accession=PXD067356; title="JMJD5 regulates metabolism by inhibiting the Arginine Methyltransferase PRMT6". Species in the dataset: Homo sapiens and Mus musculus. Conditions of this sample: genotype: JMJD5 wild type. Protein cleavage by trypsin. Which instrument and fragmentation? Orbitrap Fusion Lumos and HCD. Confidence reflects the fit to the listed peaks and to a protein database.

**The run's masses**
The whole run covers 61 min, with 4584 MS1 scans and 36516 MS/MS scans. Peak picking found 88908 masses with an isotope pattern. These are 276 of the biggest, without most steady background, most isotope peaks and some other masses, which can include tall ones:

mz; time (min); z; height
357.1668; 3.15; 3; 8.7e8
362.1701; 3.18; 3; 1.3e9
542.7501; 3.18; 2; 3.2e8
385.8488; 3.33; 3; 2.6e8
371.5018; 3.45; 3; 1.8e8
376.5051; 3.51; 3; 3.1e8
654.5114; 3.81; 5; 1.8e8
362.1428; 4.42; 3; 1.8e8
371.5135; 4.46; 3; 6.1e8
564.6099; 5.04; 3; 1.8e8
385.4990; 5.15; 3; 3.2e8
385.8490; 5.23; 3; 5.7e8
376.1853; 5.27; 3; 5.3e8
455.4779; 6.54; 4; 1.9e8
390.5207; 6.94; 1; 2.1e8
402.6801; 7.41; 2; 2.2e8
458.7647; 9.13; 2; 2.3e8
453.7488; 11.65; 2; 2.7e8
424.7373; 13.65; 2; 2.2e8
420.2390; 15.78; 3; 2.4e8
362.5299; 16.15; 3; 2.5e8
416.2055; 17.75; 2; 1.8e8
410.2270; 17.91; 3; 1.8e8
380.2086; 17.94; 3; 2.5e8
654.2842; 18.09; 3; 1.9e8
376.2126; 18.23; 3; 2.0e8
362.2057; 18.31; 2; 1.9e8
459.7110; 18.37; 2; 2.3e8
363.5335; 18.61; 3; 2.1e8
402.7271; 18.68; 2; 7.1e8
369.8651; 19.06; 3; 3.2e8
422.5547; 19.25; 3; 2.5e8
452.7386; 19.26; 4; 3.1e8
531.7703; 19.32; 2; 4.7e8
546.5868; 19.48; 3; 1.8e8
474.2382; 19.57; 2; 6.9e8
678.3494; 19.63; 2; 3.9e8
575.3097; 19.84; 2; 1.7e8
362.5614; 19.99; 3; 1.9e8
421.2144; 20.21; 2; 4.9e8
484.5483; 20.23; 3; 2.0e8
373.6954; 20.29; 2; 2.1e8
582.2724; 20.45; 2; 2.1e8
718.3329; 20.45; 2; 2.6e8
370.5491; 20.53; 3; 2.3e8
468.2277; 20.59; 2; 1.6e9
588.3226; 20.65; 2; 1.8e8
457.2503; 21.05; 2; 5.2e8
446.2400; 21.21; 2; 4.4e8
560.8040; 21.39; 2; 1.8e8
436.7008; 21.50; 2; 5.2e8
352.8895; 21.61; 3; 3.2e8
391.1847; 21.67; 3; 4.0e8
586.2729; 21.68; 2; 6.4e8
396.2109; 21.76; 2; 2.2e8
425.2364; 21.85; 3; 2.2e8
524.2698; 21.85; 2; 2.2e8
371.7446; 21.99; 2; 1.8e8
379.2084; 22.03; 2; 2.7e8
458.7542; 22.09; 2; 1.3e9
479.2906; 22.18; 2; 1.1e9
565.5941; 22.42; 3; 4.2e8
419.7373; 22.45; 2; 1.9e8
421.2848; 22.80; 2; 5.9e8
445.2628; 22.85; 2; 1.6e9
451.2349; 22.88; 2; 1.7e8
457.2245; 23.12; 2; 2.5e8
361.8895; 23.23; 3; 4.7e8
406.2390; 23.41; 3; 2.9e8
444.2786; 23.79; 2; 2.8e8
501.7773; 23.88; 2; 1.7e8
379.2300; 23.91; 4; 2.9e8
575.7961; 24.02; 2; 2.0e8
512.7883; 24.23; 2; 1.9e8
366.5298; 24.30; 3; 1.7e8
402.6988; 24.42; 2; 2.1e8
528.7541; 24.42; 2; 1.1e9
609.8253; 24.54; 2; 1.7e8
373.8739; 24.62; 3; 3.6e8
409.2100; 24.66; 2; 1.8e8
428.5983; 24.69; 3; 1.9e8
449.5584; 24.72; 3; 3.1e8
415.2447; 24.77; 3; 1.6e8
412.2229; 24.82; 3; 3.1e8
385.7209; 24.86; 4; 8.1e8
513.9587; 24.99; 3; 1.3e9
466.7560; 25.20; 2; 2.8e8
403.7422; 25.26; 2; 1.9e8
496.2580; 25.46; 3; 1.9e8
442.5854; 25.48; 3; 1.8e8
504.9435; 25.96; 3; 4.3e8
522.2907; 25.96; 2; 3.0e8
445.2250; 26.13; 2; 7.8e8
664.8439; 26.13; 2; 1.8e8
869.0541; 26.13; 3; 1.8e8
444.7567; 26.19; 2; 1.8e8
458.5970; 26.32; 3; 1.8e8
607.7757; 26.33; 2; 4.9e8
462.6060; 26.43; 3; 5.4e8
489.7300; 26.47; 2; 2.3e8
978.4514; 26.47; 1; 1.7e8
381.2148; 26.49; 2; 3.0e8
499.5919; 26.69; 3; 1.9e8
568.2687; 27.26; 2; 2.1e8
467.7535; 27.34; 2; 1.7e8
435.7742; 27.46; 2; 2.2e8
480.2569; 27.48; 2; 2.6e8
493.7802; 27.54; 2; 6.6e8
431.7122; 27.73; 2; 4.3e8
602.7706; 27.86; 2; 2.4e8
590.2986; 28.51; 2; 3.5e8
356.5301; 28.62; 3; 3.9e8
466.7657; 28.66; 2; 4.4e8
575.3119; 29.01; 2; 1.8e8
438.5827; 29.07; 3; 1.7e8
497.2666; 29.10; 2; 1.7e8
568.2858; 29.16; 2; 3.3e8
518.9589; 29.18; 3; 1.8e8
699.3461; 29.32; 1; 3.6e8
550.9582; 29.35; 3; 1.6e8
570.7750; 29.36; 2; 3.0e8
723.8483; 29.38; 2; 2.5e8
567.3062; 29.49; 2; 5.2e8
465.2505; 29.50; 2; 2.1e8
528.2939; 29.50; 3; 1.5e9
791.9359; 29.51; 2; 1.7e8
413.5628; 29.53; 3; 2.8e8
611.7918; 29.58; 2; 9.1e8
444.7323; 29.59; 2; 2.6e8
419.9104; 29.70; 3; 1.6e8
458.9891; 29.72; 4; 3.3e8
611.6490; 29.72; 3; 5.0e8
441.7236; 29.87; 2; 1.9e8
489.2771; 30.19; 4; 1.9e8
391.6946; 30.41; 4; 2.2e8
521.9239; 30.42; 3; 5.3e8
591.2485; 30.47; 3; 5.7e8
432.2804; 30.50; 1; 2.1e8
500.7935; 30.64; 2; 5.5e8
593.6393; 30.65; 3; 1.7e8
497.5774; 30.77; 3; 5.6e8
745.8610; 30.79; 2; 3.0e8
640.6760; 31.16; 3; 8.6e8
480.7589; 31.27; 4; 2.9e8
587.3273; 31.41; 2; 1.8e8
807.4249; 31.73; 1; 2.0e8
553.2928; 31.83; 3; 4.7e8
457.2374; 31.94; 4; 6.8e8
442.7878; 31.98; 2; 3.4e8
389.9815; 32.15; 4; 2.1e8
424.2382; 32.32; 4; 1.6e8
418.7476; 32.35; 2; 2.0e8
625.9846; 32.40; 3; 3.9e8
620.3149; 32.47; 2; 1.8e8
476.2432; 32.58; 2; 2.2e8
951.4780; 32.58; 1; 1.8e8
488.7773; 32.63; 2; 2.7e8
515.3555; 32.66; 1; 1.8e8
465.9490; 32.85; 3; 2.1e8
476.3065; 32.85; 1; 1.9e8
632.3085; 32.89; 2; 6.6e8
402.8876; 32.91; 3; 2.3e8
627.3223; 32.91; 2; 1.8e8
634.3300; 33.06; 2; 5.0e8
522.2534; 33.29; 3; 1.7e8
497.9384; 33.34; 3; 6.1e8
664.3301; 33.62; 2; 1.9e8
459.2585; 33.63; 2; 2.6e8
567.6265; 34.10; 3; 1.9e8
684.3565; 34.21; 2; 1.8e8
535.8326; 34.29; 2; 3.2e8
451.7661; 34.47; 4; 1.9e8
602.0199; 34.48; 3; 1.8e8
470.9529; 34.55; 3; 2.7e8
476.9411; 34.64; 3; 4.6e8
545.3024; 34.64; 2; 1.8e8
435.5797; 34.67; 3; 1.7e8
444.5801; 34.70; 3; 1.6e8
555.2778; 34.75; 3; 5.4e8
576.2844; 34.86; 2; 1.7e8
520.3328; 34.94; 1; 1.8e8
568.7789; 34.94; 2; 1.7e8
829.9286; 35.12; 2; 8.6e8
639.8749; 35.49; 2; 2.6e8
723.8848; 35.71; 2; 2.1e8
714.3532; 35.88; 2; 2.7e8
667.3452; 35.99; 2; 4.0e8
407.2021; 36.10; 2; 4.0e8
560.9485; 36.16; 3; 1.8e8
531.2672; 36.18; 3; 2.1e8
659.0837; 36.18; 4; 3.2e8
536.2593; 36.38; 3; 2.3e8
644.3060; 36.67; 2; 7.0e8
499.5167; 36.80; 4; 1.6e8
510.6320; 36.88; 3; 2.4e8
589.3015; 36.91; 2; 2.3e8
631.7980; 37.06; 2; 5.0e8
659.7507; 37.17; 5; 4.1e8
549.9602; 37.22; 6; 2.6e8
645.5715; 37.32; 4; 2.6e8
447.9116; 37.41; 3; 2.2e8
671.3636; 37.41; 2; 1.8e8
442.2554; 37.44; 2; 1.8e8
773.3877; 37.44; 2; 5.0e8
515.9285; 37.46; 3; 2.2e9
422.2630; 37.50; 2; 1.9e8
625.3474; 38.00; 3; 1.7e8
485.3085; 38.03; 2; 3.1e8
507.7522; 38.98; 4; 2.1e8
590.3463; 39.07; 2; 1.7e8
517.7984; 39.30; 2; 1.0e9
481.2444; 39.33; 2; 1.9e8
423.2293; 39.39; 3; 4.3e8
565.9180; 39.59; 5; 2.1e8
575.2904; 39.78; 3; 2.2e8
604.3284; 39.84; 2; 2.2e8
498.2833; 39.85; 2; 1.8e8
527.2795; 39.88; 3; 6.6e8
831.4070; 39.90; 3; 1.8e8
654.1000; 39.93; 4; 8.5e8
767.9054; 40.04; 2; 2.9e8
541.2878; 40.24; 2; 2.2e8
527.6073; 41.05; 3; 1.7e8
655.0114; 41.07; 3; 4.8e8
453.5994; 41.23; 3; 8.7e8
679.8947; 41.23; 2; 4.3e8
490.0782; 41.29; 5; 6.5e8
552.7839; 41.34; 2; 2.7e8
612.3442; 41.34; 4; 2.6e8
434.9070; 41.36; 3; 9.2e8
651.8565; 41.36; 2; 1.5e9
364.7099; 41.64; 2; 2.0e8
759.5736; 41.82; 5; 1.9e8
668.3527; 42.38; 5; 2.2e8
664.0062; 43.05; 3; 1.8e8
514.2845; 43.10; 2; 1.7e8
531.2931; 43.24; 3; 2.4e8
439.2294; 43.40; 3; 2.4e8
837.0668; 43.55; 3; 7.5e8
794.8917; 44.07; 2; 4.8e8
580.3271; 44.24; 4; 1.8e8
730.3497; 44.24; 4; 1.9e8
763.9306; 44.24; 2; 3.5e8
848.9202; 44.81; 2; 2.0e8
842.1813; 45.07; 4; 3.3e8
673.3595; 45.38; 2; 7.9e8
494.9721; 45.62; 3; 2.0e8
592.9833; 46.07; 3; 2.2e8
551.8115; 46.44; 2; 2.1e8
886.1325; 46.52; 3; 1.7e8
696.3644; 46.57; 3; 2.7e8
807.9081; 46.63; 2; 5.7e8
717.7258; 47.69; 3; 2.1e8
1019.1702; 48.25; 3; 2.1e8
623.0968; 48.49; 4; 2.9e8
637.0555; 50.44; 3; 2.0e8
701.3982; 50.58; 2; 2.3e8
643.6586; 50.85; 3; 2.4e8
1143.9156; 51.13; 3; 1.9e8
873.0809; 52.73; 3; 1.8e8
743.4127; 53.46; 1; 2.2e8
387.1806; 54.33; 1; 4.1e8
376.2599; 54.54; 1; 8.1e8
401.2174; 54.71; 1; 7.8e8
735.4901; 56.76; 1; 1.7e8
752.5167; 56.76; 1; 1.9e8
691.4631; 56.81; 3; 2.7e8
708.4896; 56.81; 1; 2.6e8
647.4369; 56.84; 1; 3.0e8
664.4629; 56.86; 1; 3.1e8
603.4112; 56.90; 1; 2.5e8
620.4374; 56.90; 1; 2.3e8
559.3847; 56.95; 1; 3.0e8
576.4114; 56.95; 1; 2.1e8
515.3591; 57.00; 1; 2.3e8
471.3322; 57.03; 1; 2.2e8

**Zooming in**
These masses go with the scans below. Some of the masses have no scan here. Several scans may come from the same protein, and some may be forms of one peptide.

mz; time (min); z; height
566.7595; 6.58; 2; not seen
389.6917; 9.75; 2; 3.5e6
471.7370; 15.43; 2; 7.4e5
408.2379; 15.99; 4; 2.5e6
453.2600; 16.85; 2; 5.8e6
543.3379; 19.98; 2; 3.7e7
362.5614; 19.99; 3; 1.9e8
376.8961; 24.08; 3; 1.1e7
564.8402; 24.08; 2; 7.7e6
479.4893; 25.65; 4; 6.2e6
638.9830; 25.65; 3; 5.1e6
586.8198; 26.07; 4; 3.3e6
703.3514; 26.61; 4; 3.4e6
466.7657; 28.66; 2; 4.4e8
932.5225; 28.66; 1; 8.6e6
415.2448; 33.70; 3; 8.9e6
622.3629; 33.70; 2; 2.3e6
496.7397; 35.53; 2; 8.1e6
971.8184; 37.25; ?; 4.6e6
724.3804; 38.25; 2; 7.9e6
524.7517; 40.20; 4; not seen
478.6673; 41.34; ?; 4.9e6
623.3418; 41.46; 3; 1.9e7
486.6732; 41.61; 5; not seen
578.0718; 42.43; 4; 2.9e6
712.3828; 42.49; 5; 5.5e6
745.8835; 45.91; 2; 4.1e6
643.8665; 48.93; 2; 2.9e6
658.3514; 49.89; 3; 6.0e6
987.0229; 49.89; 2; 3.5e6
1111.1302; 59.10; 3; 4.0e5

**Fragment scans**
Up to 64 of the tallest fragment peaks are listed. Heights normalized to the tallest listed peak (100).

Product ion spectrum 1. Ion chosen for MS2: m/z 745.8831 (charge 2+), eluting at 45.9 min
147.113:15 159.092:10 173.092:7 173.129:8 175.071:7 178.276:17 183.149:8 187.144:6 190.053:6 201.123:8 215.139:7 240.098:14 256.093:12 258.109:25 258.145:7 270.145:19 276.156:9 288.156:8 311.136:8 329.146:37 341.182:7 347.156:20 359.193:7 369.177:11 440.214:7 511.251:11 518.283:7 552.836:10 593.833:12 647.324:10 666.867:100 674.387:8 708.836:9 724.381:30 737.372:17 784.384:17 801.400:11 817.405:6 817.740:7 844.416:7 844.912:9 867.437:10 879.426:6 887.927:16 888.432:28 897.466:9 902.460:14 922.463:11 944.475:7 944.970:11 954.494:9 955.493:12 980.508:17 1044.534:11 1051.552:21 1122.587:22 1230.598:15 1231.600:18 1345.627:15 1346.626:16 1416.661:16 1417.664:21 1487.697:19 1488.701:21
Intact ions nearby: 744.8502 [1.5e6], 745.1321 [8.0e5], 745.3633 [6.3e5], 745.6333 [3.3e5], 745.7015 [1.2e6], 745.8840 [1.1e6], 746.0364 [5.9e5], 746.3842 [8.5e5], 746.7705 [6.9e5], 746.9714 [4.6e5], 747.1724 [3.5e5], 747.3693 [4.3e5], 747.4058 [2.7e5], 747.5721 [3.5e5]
Peptide: (+43.01)-DPLAALAREYGGSK (confidence 85%)
Source protein: Cytospin-B (SPECC1, Q5M775)
Fragment assignments:
* 147.113 = y1
* 256.093 = b2
* 341.182 = a3
* 369.177 = b3
* 440.214 = b4
* 511.251 = b5
* 666.867 = y13^2+
* 737.372 = p-17^2+
* 867.437 = y8
* 980.508 = b9
* 1051.552 = y10
* 1122.587 = y11

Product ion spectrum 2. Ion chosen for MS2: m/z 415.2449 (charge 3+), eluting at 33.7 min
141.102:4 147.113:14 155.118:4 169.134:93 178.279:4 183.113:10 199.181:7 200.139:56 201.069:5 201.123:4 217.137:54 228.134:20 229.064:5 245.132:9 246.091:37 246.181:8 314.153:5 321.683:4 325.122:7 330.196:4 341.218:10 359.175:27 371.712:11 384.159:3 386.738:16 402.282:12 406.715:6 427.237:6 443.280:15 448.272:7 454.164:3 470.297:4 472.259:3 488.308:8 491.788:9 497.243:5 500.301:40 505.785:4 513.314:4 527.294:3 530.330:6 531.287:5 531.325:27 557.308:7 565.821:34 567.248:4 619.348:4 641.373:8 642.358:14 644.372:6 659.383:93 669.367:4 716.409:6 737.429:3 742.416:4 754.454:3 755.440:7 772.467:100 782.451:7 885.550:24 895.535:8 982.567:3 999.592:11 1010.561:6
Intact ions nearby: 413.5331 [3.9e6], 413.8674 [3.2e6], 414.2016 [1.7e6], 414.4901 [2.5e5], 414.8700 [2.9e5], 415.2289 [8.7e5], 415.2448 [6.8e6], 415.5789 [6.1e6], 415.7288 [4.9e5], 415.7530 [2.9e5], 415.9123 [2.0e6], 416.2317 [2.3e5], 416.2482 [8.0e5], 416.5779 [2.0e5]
Peptide: LMNLLQERVK (confidence 99%)
Source protein: Cytospin-B (SPECC1, Q5M775)
Fragment assignments:
* 147.113 = y1
* 200.139 = int(NL-28)
* 217.137 = a2
* 228.134 = int(NL)
* 245.132 = b2
* 246.091 = int(MN)
* 246.181 = y2
* 321.683 = y5-17^2+
* 330.196 = y5^2+
* 341.218 = int(NLL)
* 359.175 = b3
* 386.738 = y6^2+
* 402.282 = y3
* 443.280 = y7^2+
* 472.259 = b4
* 491.788 = y8-17^2+
* 500.301 = y8^2+
* 513.314 = y4-18
* 527.294 = int(LQER)
* 531.325 = y4
* 557.308 = y9-17^2+
* 565.821 = y9^2+
* 641.373 = y5-18
* 642.358 = y5-17
* 659.383 = y5
* 754.454 = y6-18
* 755.440 = y6-17
* 772.467 = y6
* 885.550 = y7
* 982.567 = y8-17
* 999.592 = y8

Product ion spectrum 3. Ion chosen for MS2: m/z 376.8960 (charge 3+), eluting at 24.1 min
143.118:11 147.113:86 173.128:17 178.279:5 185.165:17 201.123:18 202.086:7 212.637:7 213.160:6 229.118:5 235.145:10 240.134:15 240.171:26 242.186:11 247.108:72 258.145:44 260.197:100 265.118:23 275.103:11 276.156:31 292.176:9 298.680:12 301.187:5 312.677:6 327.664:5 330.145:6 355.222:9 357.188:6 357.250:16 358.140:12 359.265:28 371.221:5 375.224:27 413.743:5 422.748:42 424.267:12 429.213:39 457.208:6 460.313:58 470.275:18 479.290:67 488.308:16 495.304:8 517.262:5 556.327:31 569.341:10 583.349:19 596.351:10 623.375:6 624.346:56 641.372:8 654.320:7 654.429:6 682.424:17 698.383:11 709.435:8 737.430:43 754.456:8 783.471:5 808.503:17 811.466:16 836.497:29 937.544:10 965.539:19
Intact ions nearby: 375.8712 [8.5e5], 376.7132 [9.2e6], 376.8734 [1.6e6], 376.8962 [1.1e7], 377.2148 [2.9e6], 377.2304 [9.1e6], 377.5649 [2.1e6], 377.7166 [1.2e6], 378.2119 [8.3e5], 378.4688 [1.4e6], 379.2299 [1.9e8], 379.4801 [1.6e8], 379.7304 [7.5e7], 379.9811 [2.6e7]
Peptide: (+43.01)-KLRAELVEK (confidence 90%)
Source protein: Pre-mRNA-splicing factor ISY1 homolog (ISY1, Q9ULR0)
Fragment assignments:
* 147.113 = y1
* 185.165 = int(LV-28)
* 201.123 = int(VE-28)
* 212.637 = b3-17^2+
* 213.160 = int(LV)
* 229.118 = int(VE)
* 258.145 = y2-18
* 276.156 = y2
* 312.677 = b5-17^2+
* 357.188 = int(RAE)
* 371.221 = p-17^3+
* 375.224 = y3
* 413.743 = y7-18^2+
* 422.748 = y7^2+
* 424.267 = b3-17
* 470.275 = int(LRAE)
* 479.290 = y8^2+
* 488.308 = y4
* 495.304 = b4-17
* 624.346 = b5-17
* 641.372 = b5
* 737.430 = b6-17
* 754.456 = b6
* 836.497 = b7-17
* 965.539 = b8-17

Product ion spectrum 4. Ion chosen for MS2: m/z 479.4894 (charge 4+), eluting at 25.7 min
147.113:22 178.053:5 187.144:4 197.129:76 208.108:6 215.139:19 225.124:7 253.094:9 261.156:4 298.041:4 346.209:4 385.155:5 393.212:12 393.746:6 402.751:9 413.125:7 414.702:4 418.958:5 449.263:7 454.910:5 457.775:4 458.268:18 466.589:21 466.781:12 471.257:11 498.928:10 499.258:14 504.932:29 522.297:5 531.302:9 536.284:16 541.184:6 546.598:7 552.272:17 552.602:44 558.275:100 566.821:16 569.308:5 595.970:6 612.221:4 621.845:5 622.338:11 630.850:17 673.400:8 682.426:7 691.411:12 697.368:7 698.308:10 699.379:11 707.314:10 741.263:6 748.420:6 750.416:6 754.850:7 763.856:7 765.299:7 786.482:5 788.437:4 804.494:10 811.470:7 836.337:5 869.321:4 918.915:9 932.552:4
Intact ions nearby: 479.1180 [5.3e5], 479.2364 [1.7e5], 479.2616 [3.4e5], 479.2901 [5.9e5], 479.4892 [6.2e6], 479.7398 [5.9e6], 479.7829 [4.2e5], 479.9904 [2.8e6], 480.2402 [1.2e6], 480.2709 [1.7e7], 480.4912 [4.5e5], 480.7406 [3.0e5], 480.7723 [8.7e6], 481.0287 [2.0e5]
Peptide: EIC(+57.02)DHQAEQLSRTSLK (confidence 99%)
Source protein: Cytospin-B (SPECC1, Q5M775)
Fragment assignments:
* 147.113 = y1
* 215.139 = a2
* 225.124 = b2-18
* 253.094 = int(DH)
* 346.209 = y6^2+
* 385.155 = b3-18
* 393.746 = y7-18^2+
* 402.751 = y7^2+
* 413.125 = int(C(+57.02)DH)
* 418.958 = y14^4+
* 457.775 = y8-18^2+
* 458.268 = y8-17^2+
* 466.589 = y12^3+
* 466.781 = y8^2+
* 504.932 = y13^3+
* 522.297 = y9-18^2+
* 531.302 = y9^2+
* 541.184 = int(C(+57.02)DHQ)
* 558.275 = y14^3+
* 566.821 = y10^2+
* 595.970 = y15^3+
* 621.845 = y11-18^2+
* 622.338 = y11-17^2+
* 630.850 = y11^2+
* 673.400 = y6-18
* 691.411 = y6
* 699.379 = y12^2+
* 765.299 = b6-18
* 786.482 = y7-18
* 804.494 = y7
* 836.337 = b7-18
* 932.552 = y8

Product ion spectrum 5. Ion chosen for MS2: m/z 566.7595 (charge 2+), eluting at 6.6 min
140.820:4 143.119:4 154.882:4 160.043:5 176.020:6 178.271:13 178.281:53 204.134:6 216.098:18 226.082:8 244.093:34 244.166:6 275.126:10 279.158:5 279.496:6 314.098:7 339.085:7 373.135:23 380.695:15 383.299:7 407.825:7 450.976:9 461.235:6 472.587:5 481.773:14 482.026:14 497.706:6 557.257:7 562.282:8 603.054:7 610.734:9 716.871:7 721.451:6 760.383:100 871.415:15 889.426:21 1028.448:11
Peptide: NEEPTTQEGK (confidence 99%)
Source protein: Cytospin-B (SPECC1, Q5M775)
Fragment assignments:
* 204.134 = y2
* 216.098 = a2
* 226.082 = b2-18
* 244.093 = b2
* 373.135 = b3
* 380.695 = y7^2+
* 461.235 = y4
* 557.257 = int(PTTQE)
* 562.282 = y5
* 760.383 = y7
* 871.415 = y8-18
* 889.426 = y8

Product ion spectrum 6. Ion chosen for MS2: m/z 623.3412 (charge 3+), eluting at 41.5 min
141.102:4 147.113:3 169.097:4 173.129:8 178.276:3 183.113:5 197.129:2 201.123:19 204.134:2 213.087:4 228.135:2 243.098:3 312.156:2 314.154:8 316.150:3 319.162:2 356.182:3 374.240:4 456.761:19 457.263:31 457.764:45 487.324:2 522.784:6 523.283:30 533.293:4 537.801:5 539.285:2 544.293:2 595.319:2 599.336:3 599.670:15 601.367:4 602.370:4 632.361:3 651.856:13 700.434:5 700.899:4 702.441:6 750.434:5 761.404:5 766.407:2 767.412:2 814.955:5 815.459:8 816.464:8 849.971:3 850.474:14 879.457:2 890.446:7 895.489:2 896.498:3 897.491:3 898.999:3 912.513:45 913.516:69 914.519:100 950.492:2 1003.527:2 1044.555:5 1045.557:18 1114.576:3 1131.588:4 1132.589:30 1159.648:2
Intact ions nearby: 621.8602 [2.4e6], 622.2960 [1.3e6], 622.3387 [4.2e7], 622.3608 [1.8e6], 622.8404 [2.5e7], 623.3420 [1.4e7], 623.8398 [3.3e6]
Peptide: APAEVQITAEQ(+0.98)LLREAK (confidence 50%) / APAEVQ(+0.98)ITAEQLLREAK (confidence 10%)
The doubt is over which residue is modified.
Source protein: Crooked neck-like protein 1 (CRNKL1, Q9BZJ0), if the peptide is right
Fragment assignments under the best match:
* 141.102 = a2
* 147.113 = y1
* 169.097 = b2
* 201.123 = y2-17
* 599.670 = y16^3+
* 700.899 = y12^2+
* 750.434 = y13^2+
* 814.955 = y14^2+
* 815.459 = y14^2+ isotope
* 850.474 = y15^2+
* 898.999 = y16^2+
* 1159.648 = y10

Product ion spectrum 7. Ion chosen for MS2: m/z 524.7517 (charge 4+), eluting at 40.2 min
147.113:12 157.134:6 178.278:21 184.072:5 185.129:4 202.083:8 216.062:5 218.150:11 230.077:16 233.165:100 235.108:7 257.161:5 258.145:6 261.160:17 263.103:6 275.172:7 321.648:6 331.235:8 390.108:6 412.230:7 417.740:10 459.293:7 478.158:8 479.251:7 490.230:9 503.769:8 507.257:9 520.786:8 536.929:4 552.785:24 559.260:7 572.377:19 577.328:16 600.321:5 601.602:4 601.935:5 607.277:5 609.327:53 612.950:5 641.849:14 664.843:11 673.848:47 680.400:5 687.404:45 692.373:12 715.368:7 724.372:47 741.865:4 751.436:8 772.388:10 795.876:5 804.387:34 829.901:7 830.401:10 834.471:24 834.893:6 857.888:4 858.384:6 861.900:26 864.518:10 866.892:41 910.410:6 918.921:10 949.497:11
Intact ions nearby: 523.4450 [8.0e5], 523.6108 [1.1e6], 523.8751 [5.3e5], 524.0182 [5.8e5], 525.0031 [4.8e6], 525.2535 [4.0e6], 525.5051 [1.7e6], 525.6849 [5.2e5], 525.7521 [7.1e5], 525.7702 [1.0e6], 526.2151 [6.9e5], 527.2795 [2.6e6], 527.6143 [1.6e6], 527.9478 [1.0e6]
Peptide: none found

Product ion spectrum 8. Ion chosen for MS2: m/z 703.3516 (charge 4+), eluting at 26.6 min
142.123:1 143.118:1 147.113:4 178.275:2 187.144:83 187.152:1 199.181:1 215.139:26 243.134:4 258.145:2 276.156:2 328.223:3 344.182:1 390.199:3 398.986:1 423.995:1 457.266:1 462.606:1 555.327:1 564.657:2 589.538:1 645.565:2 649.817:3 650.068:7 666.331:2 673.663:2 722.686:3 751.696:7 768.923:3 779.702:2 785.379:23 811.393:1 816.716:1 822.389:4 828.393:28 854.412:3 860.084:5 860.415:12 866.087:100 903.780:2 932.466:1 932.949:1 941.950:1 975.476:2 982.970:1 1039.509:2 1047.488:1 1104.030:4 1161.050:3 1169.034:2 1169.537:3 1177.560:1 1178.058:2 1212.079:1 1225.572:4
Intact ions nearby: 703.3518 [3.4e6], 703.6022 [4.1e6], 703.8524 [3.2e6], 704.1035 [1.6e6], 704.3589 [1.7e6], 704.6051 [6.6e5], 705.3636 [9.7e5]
Peptide: TILETSFHQHRERAEQLSQENEK (confidence 99%)
Source protein: Cytospin-B (SPECC1, Q5M775)
Fragment assignments:
* 147.113 = y1
* 187.144 = a2
* 215.139 = b2
* 243.134 = int(LE)
* 258.145 = y2-18
* 276.156 = y2
* 328.223 = b3
* 344.182 = int(LET)
* 390.199 = y3
* 457.266 = b4
* 649.817 = y21^4+
* 650.068 = y21^4+ isotope
* 666.331 = y11^2+
* 673.663 = y16^3+
* 722.686 = y17^3+
* 751.696 = y18^3+
* 785.379 = y19^3+
* 828.393 = y20^3+
* 866.087 = y21^3+
* 903.780 = y22^3+
* 932.949 = y15-17^2+
* 975.476 = y8
* 1177.560 = y19^2+
* 1178.058 = y19^2+ isotope

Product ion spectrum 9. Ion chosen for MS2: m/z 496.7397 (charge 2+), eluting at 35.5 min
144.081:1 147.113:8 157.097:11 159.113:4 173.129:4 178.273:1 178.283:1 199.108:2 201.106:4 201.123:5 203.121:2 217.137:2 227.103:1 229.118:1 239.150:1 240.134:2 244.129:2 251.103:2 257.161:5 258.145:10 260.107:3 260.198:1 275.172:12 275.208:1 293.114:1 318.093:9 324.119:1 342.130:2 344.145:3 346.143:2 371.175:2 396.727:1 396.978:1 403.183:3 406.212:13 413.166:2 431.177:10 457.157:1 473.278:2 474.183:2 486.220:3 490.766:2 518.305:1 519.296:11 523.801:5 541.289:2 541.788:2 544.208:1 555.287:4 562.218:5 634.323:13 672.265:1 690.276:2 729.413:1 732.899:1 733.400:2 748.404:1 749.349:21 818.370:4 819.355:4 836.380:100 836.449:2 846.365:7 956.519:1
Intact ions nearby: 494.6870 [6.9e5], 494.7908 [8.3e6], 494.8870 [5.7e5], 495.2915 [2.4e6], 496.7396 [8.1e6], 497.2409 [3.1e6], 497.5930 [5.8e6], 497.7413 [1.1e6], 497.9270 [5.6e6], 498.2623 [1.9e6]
Peptide: (+43.01)-ISDDLMQK (confidence 75%)
Source protein: 26S proteasome non-ATPase regulatory subunit 3 (PSMD3, O43242), if the peptide is right
Fragment assignments:
* 147.113 = y1
* 157.097 = b1
* 201.123 = int(DL-28)
* 229.118 = int(DL)
* 244.129 = b2
* 257.161 = y2-18
* 258.145 = y2-17
* 260.107 = int(MQ)
* 275.172 = y2
* 318.093 = int(SDD)
* 344.145 = int(DDL)
* 406.212 = y3
* 431.177 = int(SDDL)
* 474.183 = b4
* 519.296 = y4
* 634.323 = y5
* 749.349 = y6
* 818.370 = y7-18
* 819.355 = y7-17
* 836.380 = y7
* 846.365 = b7

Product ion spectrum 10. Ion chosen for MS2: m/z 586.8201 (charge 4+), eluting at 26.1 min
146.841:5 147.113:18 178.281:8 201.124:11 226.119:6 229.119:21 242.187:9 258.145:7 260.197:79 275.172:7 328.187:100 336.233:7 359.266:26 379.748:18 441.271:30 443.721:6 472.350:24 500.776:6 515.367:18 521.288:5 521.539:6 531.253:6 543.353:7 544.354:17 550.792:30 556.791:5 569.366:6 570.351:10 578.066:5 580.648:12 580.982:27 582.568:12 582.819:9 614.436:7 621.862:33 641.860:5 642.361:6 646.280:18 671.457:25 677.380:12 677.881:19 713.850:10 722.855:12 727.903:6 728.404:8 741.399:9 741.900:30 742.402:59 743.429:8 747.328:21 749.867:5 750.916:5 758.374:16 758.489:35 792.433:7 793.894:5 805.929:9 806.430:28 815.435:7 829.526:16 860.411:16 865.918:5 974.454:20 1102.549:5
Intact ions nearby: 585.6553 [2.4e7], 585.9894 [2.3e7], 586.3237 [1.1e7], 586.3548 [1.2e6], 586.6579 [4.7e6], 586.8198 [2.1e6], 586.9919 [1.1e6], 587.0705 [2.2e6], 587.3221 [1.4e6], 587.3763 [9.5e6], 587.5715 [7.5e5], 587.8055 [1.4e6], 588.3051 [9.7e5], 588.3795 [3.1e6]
Peptide: RASSEDTLNKPGSTAASGVVRLK (confidence 99%)
Source protein: Cytospin-B (SPECC1, Q5M775)
Fragment assignments:
* 147.113 = y1
* 242.187 = y2-18
* 260.197 = y2
* 336.233 = y6^2+
* 379.748 = y7^2+
* 515.367 = y4
* 531.253 = b5
* 582.568 = p-17^4+
* 582.819 = p-17^4+ isotope
* 614.436 = y5
* 621.862 = y13^2+
* 646.280 = b6
* 671.457 = y6
* 713.850 = b14-18^2+
* 722.855 = b14^2+
* 747.328 = b7
* 749.867 = b15-17^2+
* 758.374 = b15^2+
* 758.489 = y7
* 793.894 = b16^2+
* 829.526 = y8
* 860.411 = b8
* 865.918 = b18^2+
* 974.454 = b9
* 1102.549 = b10

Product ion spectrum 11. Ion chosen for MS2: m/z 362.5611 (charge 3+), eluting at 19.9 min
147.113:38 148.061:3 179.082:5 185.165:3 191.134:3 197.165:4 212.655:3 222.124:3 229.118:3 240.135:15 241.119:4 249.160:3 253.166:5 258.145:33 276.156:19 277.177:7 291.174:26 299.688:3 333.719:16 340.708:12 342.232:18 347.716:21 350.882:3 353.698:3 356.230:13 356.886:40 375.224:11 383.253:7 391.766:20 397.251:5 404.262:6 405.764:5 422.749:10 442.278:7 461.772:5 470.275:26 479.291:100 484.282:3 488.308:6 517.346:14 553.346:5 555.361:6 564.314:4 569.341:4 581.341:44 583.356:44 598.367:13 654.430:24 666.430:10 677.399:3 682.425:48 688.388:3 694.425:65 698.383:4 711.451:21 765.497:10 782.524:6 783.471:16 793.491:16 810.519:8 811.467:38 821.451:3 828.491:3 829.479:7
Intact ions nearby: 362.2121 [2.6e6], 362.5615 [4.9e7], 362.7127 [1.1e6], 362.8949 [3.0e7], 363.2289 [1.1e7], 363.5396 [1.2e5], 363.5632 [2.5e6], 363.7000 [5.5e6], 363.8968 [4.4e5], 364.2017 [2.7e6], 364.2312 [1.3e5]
Against scan 3, the neutral mass is about 43.00 Da lighter. The peaks in common include that scan's y1, y2, y3, y4, y7^2+ and y8^2+. Moved by the same mass: scan 3's b5 to 598.367, b6 to 711.451.
Peptide: KLRAELVEK (confidence 99%)
Source protein: Pre-mRNA-splicing factor ISY1 homolog (ISY1, Q9ULR0)
Fragment assignments:
* 147.113 = y1
* 191.134 = b3-17^2+
* 229.118 = int(VE)
* 258.145 = y2-18
* 276.156 = y2
* 291.174 = b5-17^2+
* 299.688 = b5^2+
* 347.716 = b6-17^2+
* 356.230 = b6^2+
* 356.886 = p-17^3+
* 375.224 = y3
* 397.251 = b7-17^2+
* 405.764 = b7^2+
* 422.749 = y7^2+
* 461.772 = b8-17^2+
* 470.275 = int(LRAE)
* 479.291 = y8^2+
* 488.308 = y4
* 581.341 = b5-17
* 598.367 = b5
* 688.388 = y6
* 694.425 = b6-17
* 711.451 = b6
* 782.524 = a7
* 793.491 = b7-17
* 810.519 = b7

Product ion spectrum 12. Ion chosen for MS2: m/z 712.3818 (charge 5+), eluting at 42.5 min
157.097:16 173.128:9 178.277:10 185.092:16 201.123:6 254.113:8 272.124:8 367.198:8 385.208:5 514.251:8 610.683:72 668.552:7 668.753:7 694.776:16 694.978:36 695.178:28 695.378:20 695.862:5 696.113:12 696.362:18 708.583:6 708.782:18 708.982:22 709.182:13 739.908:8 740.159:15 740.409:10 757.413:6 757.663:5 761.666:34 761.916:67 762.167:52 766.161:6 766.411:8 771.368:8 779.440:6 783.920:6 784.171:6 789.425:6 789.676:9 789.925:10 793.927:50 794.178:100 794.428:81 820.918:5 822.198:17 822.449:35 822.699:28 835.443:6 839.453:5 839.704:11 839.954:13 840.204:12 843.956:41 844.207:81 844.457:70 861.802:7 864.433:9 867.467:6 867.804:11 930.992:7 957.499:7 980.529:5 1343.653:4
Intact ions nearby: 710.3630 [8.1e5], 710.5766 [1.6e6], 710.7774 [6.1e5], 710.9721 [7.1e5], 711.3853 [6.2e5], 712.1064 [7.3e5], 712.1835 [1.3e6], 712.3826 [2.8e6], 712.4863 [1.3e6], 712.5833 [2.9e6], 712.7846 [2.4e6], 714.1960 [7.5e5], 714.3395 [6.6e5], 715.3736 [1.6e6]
Peptide: SPSLESLSRPPSLGFGDTRLLSASTRAWKPQSK picked at isotope +1 (confidence 30%)
Source protein: Cytospin-B (SPECC1, Q5M775), if the peptide is right
Fragment assignments:
* 157.097 = a2
* 185.092 = b2
* 254.113 = b3-18
* 272.124 = b3
* 367.198 = b4-18
* 385.208 = b4
* 514.251 = b5
* 610.683 = y16^3+
* 694.776 = y32^5+
* 694.978 = y32^5+ isotope
* 695.178 = y32^5+ 2nd isotope
* 695.378 = y32^5+ 3rd isotope
* 696.362 = b7-18
* 708.583 = p-18^5+
* 708.782 = p-17^5+
* 708.982 = p-17^5+ isotope
* 709.182 = p-17^5+ 2nd isotope
* 864.433 = b17^2+
* 867.467 = y24^3+
* 867.804 = y24^3+ isotope
* 957.499 = b9

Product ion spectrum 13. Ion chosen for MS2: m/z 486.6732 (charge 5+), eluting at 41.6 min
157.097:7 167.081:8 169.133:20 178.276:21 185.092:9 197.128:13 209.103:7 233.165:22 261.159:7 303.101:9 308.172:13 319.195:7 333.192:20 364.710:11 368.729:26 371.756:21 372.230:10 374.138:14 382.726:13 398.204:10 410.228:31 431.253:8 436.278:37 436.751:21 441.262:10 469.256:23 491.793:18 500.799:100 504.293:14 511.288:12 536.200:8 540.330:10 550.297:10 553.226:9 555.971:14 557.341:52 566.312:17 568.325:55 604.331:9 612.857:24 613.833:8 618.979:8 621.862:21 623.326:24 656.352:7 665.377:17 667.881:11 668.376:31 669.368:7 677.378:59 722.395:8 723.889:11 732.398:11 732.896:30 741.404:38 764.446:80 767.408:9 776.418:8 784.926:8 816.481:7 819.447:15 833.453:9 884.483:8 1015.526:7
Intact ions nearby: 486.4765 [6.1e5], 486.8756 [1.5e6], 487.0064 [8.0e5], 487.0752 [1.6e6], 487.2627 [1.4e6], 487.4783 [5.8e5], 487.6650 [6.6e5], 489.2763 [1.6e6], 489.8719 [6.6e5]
Peptide: FIAHVPVPSQQ(-17.03)EIEEALVRRK (confidence 70%)
Source protein: Pre-mRNA-splicing factor ISY1 homolog (ISY1, Q9ULR0), if the peptide is right
Fragment assignments:
* 157.097 = int(PS-28)
* 167.081 = int(PS-18)
* 169.133 = int(VP-28)
* 185.092 = int(PS)
* 197.128 = int(VP)
* 209.103 = int(AH)
* 233.165 = a2
* 261.159 = b2
* 308.172 = int(AHV)
* 333.192 = b6^2+
* 371.756 = y6^2+
* 382.726 = b7^2+
* 431.253 = b8^2+
* 436.278 = y7^2+
* 441.262 = a4
* 469.256 = b4
* 491.793 = y8-18^2+
* 500.799 = y8^2+
* 540.330 = a5
* 553.226 = int(PSQQ(-17.03)E)
* 555.971 = y14^3+
* 557.341 = y9^2+
* 568.325 = b5
* 612.857 = y10-18^2+
* 621.862 = y10^2+
* 665.377 = b6
* 668.376 = y11-18^2+
* 677.378 = y11^2+
* 732.398 = y12-18^2+
* 732.896 = y12-17^2+
* 741.404 = y12^2+
* 764.446 = b7
* 776.418 = y13-17^2+
* 784.926 = y13^2+
* 833.453 = y14^2+

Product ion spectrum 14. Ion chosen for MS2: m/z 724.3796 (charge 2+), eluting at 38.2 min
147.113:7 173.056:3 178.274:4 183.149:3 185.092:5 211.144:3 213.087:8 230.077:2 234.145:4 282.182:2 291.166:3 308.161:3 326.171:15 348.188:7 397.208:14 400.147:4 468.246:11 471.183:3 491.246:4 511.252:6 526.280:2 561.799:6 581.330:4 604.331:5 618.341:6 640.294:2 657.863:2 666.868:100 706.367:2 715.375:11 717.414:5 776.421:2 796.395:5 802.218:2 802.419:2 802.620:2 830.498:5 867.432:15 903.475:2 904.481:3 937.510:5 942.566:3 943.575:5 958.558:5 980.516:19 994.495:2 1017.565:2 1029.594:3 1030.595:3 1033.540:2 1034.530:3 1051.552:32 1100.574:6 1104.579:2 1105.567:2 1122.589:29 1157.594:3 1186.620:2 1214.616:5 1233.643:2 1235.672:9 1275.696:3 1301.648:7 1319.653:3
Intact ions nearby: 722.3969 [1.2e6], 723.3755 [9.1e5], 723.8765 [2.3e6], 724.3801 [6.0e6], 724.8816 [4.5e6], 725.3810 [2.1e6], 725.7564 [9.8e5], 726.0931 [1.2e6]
Compared with scan 1, this peptide measures about 43.01 Da lighter. The peaks in common include scan 1's y1, y8, y10, y11 and y13^2+. Shifted by that mass: scan 1's b2 to 213.087, b3 to 326.171, b4 to 397.208, b5 to 468.246, b9 to 937.510.
Peptide: DPLAALAREYGGSK (confidence 99%)
Source protein: Cytospin-B (SPECC1, Q5M775)
Fragment assignments:
* 147.113 = y1
* 183.149 = int(PL-28)
* 185.092 = a2
* 211.144 = int(PL)
* 213.087 = b2
* 234.145 = y2
* 282.182 = int(PLA)
* 291.166 = y3
* 308.161 = b3-18
* 326.171 = b3
* 348.188 = y4
* 397.208 = b4
* 468.246 = b5
* 511.252 = y5
* 526.280 = y10^2+
* 561.799 = y11^2+
* 581.330 = b6
* 618.341 = y12^2+
* 640.294 = y6
* 657.863 = y13-18^2+
* 666.868 = y13^2+
* 715.375 = p-18^2+
* 796.395 = y7
* 867.432 = y8
* 937.510 = b9
* 980.516 = y9
* 1033.540 = y10-18
* 1034.530 = y10-17
* 1051.552 = y10
* 1100.574 = b10
* 1104.579 = y11-18
* 1105.567 = y11-17
* 1122.589 = y11
* 1157.594 = b11
* 1186.620 = a12
* 1214.616 = b12
* 1235.672 = y12
* 1301.648 = b13

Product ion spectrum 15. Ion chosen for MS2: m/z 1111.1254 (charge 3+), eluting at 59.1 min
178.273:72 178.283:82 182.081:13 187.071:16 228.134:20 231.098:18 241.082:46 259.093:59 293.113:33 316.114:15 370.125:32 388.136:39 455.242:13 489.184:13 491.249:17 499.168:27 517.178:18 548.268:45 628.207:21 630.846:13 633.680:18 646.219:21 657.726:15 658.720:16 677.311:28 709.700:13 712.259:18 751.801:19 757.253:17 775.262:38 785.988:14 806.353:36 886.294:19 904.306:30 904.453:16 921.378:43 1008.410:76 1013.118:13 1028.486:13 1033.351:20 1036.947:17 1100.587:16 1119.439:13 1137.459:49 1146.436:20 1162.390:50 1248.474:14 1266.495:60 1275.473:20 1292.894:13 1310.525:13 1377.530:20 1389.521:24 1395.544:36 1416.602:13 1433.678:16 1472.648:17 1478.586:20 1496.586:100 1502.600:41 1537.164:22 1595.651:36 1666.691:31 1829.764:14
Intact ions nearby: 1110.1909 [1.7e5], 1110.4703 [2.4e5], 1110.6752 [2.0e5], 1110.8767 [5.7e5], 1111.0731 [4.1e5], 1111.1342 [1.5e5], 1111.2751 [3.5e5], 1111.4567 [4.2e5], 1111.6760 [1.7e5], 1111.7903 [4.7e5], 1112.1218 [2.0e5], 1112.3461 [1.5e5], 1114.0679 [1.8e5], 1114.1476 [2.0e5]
Peptide: EEEEEEEEEINIYAVTEEESDEEGSQEK (confidence 99%)
Source protein: Pre-mRNA-splicing factor ISY1 homolog (ISY1, Q9ULR0)
Fragment assignments:
* 187.071 = int(EG)
* 228.134 = int(IN)
* 231.098 = a2
* 241.082 = b2-18
* 259.093 = b2
* 316.114 = int(EEG)
* 370.125 = b3-18
* 388.136 = b3
* 489.184 = a4
* 491.249 = y4
* 499.168 = b4-18
* 517.178 = b4
* 548.268 = y5
* 628.207 = b5-18
* 646.219 = b5
* 677.311 = y6
* 757.253 = b6-18
* 775.262 = b6
* 806.353 = y7
* 886.294 = b7-18
* 904.306 = b7
* 921.378 = y8
* 1008.410 = y9
* 1033.351 = b8
* 1119.439 = y10-18
* 1137.459 = y10
* 1162.390 = b9
* 1248.474 = y11-18
* 1266.495 = y11
* 1275.473 = b10
* 1377.530 = y12-18
* 1389.521 = b11
* 1395.544 = y12
* 1478.586 = y13-18
* 1496.586 = y13
* 1502.600 = b12
* 1595.651 = y14
* 1666.691 = y15
* 1829.764 = y16

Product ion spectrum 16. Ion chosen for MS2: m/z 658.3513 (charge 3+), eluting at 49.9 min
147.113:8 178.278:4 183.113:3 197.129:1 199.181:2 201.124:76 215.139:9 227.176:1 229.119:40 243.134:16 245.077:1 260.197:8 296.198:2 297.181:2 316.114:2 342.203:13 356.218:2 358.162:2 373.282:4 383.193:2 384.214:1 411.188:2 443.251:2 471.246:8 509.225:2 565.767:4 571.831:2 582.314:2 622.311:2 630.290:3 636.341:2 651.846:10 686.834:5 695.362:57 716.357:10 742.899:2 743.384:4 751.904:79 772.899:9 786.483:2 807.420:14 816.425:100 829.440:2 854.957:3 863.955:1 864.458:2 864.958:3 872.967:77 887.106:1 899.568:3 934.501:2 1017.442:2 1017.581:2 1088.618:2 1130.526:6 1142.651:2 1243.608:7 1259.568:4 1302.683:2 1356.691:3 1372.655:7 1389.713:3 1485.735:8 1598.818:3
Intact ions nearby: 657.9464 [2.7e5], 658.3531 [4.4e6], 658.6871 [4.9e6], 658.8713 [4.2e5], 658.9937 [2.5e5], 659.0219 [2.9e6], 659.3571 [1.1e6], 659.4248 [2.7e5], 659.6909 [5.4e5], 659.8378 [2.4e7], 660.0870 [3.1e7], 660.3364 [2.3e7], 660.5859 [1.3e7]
Peptide: DLLELSC(+57.02)NELRQELLK (confidence 99%)
Source protein: Cytospin-B (SPECC1, Q5M775)
Fragment assignments:
* 147.113 = y1
* 199.181 = int(LL-28)
* 201.124 = a2
* 215.139 = int(LE-28)
* 227.176 = int(LL)
* 229.119 = b2
* 243.134 = int(LE)
* 260.197 = y2
* 342.203 = b3
* 356.218 = int(LLE)
* 373.282 = y3
* 443.251 = a4
* 471.246 = b4
* 571.831 = y9^2+
* 582.314 = y14^3+
* 651.846 = y10^2+
* 695.362 = y11^2+
* 742.899 = y12-18^2+
* 743.384 = y12-17^2+
* 751.904 = y12^2+
* 786.483 = y6
* 807.420 = y13-18^2+
* 816.425 = y13^2+
* 863.955 = y14-18^2+
* 864.458 = y14-17^2+
* 864.958 = y14-17^2+ isotope
* 872.967 = y14^2+
* 899.568 = y7
* 1142.651 = y9
* 1302.683 = y10
* 1389.713 = y11

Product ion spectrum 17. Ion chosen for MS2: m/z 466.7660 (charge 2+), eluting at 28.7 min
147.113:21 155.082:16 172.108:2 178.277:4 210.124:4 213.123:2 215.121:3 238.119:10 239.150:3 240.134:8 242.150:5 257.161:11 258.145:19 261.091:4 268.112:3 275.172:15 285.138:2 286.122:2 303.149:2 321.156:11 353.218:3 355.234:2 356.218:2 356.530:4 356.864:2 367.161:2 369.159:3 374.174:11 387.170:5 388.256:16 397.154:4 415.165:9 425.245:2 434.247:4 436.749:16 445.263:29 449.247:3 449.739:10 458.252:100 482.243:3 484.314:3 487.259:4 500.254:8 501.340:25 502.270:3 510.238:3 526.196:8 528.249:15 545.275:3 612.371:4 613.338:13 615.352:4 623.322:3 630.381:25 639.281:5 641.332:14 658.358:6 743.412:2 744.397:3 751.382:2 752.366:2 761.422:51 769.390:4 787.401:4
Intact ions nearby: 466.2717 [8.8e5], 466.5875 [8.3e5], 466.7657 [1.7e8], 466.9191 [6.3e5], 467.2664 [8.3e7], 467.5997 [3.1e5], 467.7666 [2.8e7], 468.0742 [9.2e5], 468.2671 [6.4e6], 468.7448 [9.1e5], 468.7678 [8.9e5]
Peptide: (+43.01)-KMELLQK (confidence 90%)
Source protein: Pre-mRNA-splicing factor ISY1 homolog (ISY1, Q9ULR0)
Fragment assignments:
* 147.113 = y1
* 172.108 = b1
* 242.150 = int(LQ)
* 257.161 = y2-18
* 258.145 = y2-17
* 261.091 = int(ME)
* 275.172 = y2
* 285.138 = b2-18
* 286.122 = b2-17
* 303.149 = b2
* 355.234 = int(LLQ)
* 356.218 = int(ELL)
* 374.174 = int(MEL)
* 388.256 = y3
* 415.165 = b3-17
* 458.252 = p-17^2+
* 484.314 = y4-17
* 487.259 = int(MELL)
* 501.340 = y4
* 528.249 = b4-17
* 545.275 = b4
* 612.371 = y5-18
* 630.381 = y5
* 641.332 = b5-17
* 658.358 = b5
* 743.412 = y6-18
* 744.397 = y6-17
* 761.422 = y6
* 769.390 = b6-17

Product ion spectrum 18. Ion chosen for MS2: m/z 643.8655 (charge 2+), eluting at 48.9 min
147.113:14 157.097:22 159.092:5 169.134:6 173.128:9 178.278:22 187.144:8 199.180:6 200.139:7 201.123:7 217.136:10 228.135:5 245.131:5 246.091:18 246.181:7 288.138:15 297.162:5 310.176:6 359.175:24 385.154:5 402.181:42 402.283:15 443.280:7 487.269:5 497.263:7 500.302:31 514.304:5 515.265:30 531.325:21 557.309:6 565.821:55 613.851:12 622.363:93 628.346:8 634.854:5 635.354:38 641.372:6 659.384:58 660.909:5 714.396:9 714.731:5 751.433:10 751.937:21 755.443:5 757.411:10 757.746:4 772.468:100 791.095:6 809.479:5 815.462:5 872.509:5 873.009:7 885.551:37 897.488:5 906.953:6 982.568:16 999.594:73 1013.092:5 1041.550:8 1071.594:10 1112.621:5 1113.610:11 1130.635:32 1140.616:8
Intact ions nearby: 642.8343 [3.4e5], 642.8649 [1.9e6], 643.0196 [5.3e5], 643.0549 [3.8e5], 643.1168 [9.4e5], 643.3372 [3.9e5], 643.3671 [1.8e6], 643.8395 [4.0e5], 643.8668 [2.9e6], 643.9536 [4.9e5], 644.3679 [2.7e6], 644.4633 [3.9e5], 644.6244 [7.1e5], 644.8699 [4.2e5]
Against scan 2, this peptide measures about 43.00 Da heavier. Recurring here: that scan's y4, y5, y6, y7, y7^2+, y8, y8^2+ and y9^2+. Shifted by that mass: scan 2's b2 to 288.138, b3 to 402.181, b4 to 515.265.
Peptide: (+43.01)-LMNLLQERVK (confidence 85%)
Source protein: Cytospin-B (SPECC1, Q5M775)
Fragment assignments:
* 147.113 = y1
* 157.097 = b1
* 200.139 = int(NL-28)
* 228.135 = int(NL)
* 246.091 = int(MN)
* 246.181 = y2
* 288.138 = b2
* 359.175 = int(MNL)
* 385.154 = b3-17
* 402.181 = b3
* 402.283 = y3
* 443.280 = y7^2+
* 487.269 = a4
* 500.302 = y8^2+
* 514.304 = y4-17
* 515.265 = b4
* 531.325 = y4
* 557.309 = y9-17^2+
* 565.821 = y9^2+
* 628.346 = b5
* 635.354 = p-17^2+
* 641.372 = y5-18
* 659.384 = y5
* 755.443 = y6-17
* 772.468 = y6
* 885.551 = y7
* 982.568 = y8-17
* 999.594 = y8
* 1041.550 = b8
* 1112.621 = y9-18
* 1113.610 = y9-17
* 1130.635 = y9
* 1140.616 = b9

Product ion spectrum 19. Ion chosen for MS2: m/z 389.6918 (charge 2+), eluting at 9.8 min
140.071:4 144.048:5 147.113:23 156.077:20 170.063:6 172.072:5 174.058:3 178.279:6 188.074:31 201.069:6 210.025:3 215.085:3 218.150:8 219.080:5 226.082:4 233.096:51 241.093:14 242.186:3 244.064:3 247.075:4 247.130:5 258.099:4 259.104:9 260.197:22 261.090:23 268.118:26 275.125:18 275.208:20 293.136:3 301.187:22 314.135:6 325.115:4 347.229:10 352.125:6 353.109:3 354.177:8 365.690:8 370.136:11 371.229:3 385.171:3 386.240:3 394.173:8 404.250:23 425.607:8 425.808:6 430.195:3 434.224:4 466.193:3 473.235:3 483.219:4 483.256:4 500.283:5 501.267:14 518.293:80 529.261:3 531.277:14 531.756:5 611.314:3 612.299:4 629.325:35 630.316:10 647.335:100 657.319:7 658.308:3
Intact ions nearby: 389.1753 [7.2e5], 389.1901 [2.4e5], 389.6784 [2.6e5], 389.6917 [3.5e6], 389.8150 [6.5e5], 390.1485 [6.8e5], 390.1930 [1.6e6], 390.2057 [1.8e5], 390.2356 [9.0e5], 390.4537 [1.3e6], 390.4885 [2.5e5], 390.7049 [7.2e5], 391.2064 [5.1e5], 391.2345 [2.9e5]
Peptide: MENGSLK (confidence 99%)
Source protein: Cytospin-B (SPECC1, Q5M775)
Fragment assignments:
* 147.113 = y1
* 172.072 = int(NG)
* 233.096 = a2
* 241.093 = int(NGS-18)
* 242.186 = y2-18
* 259.104 = int(NGS)
* 260.197 = y2
* 261.090 = b2
* 347.229 = y3
* 386.240 = y4-18
* 404.250 = y4
* 500.283 = y5-18
* 501.267 = y5-17
* 518.293 = y5
* 629.325 = y6-18
* 647.335 = y6

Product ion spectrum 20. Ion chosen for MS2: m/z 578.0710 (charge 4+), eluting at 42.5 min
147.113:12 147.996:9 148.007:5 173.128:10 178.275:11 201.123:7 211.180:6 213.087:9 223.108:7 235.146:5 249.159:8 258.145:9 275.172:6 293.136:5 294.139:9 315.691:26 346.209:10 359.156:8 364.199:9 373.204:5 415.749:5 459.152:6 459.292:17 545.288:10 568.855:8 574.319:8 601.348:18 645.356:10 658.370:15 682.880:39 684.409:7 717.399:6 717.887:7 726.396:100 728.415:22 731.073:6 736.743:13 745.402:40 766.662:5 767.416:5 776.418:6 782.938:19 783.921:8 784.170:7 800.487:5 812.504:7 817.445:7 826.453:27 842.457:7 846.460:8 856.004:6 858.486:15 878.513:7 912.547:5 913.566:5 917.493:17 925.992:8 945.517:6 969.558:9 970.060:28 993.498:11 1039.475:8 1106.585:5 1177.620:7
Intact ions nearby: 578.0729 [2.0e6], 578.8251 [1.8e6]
Peptide: TGVRMISLSYSRISLADIAQK (confidence 99%)
Source protein: 26S proteasome non-ATPase regulatory subunit 3 (PSMD3, O43242)
Fragment assignments:
* 147.113 = y1
* 173.128 = int(IS-28)
* 201.123 = int(IS)
* 258.145 = b3
* 275.172 = y2
* 346.209 = y3
* 364.199 = b7-18^2+
* 373.204 = b7^2+
* 459.292 = y4
* 545.288 = b5
* 574.319 = y5
* 601.348 = y11^2+
* 645.356 = y6
* 658.370 = b6
* 682.880 = y12^2+
* 717.887 = y13-17^2+
* 726.396 = y13^2+
* 736.743 = y20^3+
* 745.402 = b7
* 767.416 = b14-18^2+
* 776.418 = b14^2+
* 782.938 = y14^2+
* 817.445 = y15-18^2+
* 826.453 = y15^2+
* 858.486 = b8
* 925.992 = b17^2+
* 945.517 = b9

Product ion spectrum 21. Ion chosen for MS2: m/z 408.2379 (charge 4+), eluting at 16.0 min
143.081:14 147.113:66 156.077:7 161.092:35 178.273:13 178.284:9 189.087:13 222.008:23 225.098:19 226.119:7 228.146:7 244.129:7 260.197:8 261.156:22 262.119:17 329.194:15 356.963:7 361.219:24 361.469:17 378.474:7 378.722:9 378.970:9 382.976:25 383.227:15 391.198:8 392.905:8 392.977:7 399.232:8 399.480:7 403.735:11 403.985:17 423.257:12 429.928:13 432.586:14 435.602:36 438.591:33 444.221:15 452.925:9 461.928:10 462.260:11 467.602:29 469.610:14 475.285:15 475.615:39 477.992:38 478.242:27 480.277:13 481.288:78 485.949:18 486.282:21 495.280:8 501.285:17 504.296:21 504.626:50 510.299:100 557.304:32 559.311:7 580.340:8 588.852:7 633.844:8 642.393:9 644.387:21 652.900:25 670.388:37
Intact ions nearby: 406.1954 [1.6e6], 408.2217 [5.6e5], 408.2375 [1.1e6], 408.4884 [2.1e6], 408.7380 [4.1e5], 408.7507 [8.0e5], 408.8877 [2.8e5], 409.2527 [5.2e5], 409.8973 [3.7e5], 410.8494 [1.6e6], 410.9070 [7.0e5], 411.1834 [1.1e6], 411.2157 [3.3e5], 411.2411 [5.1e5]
Peptide: unidentified

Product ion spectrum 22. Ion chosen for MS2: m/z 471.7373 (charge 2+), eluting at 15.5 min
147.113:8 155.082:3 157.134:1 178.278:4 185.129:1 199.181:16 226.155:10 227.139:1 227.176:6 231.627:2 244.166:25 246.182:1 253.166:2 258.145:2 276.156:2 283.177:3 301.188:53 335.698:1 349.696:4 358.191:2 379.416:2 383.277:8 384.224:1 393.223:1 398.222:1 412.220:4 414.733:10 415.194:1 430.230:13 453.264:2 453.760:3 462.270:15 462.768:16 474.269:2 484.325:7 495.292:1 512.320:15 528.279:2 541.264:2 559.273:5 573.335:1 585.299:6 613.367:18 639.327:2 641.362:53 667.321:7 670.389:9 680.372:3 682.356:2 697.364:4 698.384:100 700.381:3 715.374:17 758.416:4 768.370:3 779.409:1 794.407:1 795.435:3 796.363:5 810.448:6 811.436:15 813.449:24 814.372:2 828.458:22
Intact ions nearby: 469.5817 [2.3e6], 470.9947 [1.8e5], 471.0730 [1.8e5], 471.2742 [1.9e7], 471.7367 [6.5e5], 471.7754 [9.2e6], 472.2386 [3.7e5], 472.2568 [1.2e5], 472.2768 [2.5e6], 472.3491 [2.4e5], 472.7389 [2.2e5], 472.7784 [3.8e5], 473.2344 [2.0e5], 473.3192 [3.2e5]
Peptide: YARFEEK (confidence 25%)
Source protein: Crooked neck-like protein 1 (CRNKL1, Q9BZJ0), if the peptide is right
Fragment assignments:
* 147.113 = y1
* 258.145 = y2-18
* 276.156 = y2
* 639.327 = a5
* 667.321 = b5
* 768.370 = a6
* 779.409 = y6
* 796.363 = b6
Probably co-isolated: ILREEGPK, 2+, precursor 471.27. Ions: b2 227.176, y2 244.166, y3 301.188, b3 383.277, y4 430.230, b4 512.320, y5 559.273, b5 641.362, b6 698.384, y6 715.374, b7 795.435, y7 828.458

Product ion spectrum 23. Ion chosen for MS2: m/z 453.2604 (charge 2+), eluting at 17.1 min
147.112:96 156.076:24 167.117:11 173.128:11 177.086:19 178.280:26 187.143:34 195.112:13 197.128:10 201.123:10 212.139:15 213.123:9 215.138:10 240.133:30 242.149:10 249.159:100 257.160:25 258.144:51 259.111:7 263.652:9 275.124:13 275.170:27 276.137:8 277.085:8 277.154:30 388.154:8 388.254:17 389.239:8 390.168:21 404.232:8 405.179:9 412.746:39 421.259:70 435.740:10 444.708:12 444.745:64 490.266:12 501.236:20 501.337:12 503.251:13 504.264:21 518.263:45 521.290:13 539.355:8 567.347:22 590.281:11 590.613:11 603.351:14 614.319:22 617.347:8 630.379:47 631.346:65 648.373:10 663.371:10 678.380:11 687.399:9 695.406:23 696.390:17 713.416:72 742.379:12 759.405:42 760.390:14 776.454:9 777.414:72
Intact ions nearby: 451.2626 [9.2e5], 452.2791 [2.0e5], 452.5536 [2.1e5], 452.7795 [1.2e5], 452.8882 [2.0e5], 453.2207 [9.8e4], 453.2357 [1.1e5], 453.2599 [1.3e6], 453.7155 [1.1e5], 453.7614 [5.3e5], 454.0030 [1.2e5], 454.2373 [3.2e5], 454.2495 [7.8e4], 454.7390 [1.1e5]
Relative to scan 17, this peptide measures about 27.01 Da lighter. Shared peaks include that scan's y1, y2, y3, y4 and y5. Shifted by that mass: that scan's b2 to 276.137, b4 to 518.263, b5 to 631.346.
Peptide: KM(+15.99)ELLQK (confidence 99%)
Source protein: Pre-mRNA-splicing factor ISY1 homolog (ISY1, Q9ULR0)
Fragment assignments:
* 147.112 = y1
* 212.139 = b2-64
* 242.149 = int(LQ)
* 257.160 = y2-18
* 258.144 = y2-17
* 259.111 = b2-17
* 275.170 = y2
* 276.137 = b2
* 277.085 = int(M(+15.99)E)
* 388.154 = b3-17
* 388.254 = y3
* 390.168 = int(M(+15.99)EL)
* 405.179 = b3
* 421.259 = p-64^2+
* 444.745 = p-17^2+
* 490.266 = a4
* 501.236 = b4-17
* 501.337 = y4
* 503.251 = int(M(+15.99)ELL)
* 518.263 = b4
* 567.347 = b5-64
* 603.351 = a5
* 614.319 = b5-17
* 630.379 = y5
* 631.346 = b5
* 695.406 = b6-64
* 713.416 = y6-64
* 742.379 = b6-17
* 759.405 = b6
* 760.390 = y6-17
* 777.414 = y6

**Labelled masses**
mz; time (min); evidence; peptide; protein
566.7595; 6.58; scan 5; NEEPTTQEGK; SPECC1
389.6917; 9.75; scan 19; MENGSLK; SPECC1
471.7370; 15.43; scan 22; YARFEEK (only a guess); CRNKL1, if the peptide is right
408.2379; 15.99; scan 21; not assigned; -
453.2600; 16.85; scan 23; KM(+15.99)ELLQK; ISY1
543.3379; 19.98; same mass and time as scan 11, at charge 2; KLRAELVEK; ISY1
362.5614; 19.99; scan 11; KLRAELVEK; ISY1
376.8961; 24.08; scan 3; (+43.01)-KLRAELVEK; ISY1
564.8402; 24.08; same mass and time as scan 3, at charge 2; (+43.01)-KLRAELVEK; ISY1
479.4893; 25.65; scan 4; EIC(+57.02)DHQAEQLSRTSLK; SPECC1
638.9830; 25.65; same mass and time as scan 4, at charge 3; EIC(+57.02)DHQAEQLSRTSLK; SPECC1
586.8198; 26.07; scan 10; RASSEDTLNKPGSTAASGVVRLK; SPECC1
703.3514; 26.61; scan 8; TILETSFHQHRERAEQLSQENEK; SPECC1
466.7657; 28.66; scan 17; (+43.01)-KMELLQK; ISY1
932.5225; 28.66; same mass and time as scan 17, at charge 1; (+43.01)-KMELLQK; ISY1
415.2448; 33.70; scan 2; LMNLLQERVK; SPECC1
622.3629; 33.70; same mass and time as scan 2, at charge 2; LMNLLQERVK; SPECC1
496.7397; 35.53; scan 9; (+43.01)-ISDDLMQK (uncertain); PSMD3, if the peptide is right
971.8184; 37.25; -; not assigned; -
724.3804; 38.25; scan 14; DPLAALAREYGGSK; SPECC1
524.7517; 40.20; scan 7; not assigned; -
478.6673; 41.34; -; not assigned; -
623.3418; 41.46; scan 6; APAEVQITAEQ(+0.98)LLREAK (uncertain); CRNKL1, if the peptide is right
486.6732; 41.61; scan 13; FIAHVPVPSQQ(-17.03)EIEEALVRRK (uncertain); ISY1, if the peptide is right
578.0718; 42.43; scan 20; TGVRMISLSYSRISLADIAQK; PSMD3
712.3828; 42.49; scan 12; SPSLESLSRPPSLGFGDTRLLSASTRAWKPQSK picked at isotope +1 (only a guess); SPECC1, if the peptide is right
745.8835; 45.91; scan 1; (+43.01)-DPLAALAREYGGSK; SPECC1
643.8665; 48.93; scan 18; (+43.01)-LMNLLQERVK; SPECC1
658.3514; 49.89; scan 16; DLLELSC(+57.02)NELRQELLK; SPECC1
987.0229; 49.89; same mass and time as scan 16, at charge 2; DLLELSC(+57.02)NELRQELLK; SPECC1
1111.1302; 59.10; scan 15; EEEEEEEEEINIYAVTEEESDEEGSQEK; ISY1

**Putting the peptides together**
- Scans 1, 2, 4, 5, 8, 10, 14, 16, 18 and 19: 8 peptides of Cytospin-B (SPECC1, Q5M775). These scans cover residues 52-74, 420-462, 549-555, 592-607, 631-646 and 951-964 of its 1068 residues. Scan 12 may belong here too.
- Scans 3, 11, 15, 17 and 23: 3 peptides of Pre-mRNA-splicing factor ISY1 homolog (ISY1, Q9ULR0). These scans cover residues 180-188, 203-230 and 260-266 of its 285 residues. Scan 13 may belong here too.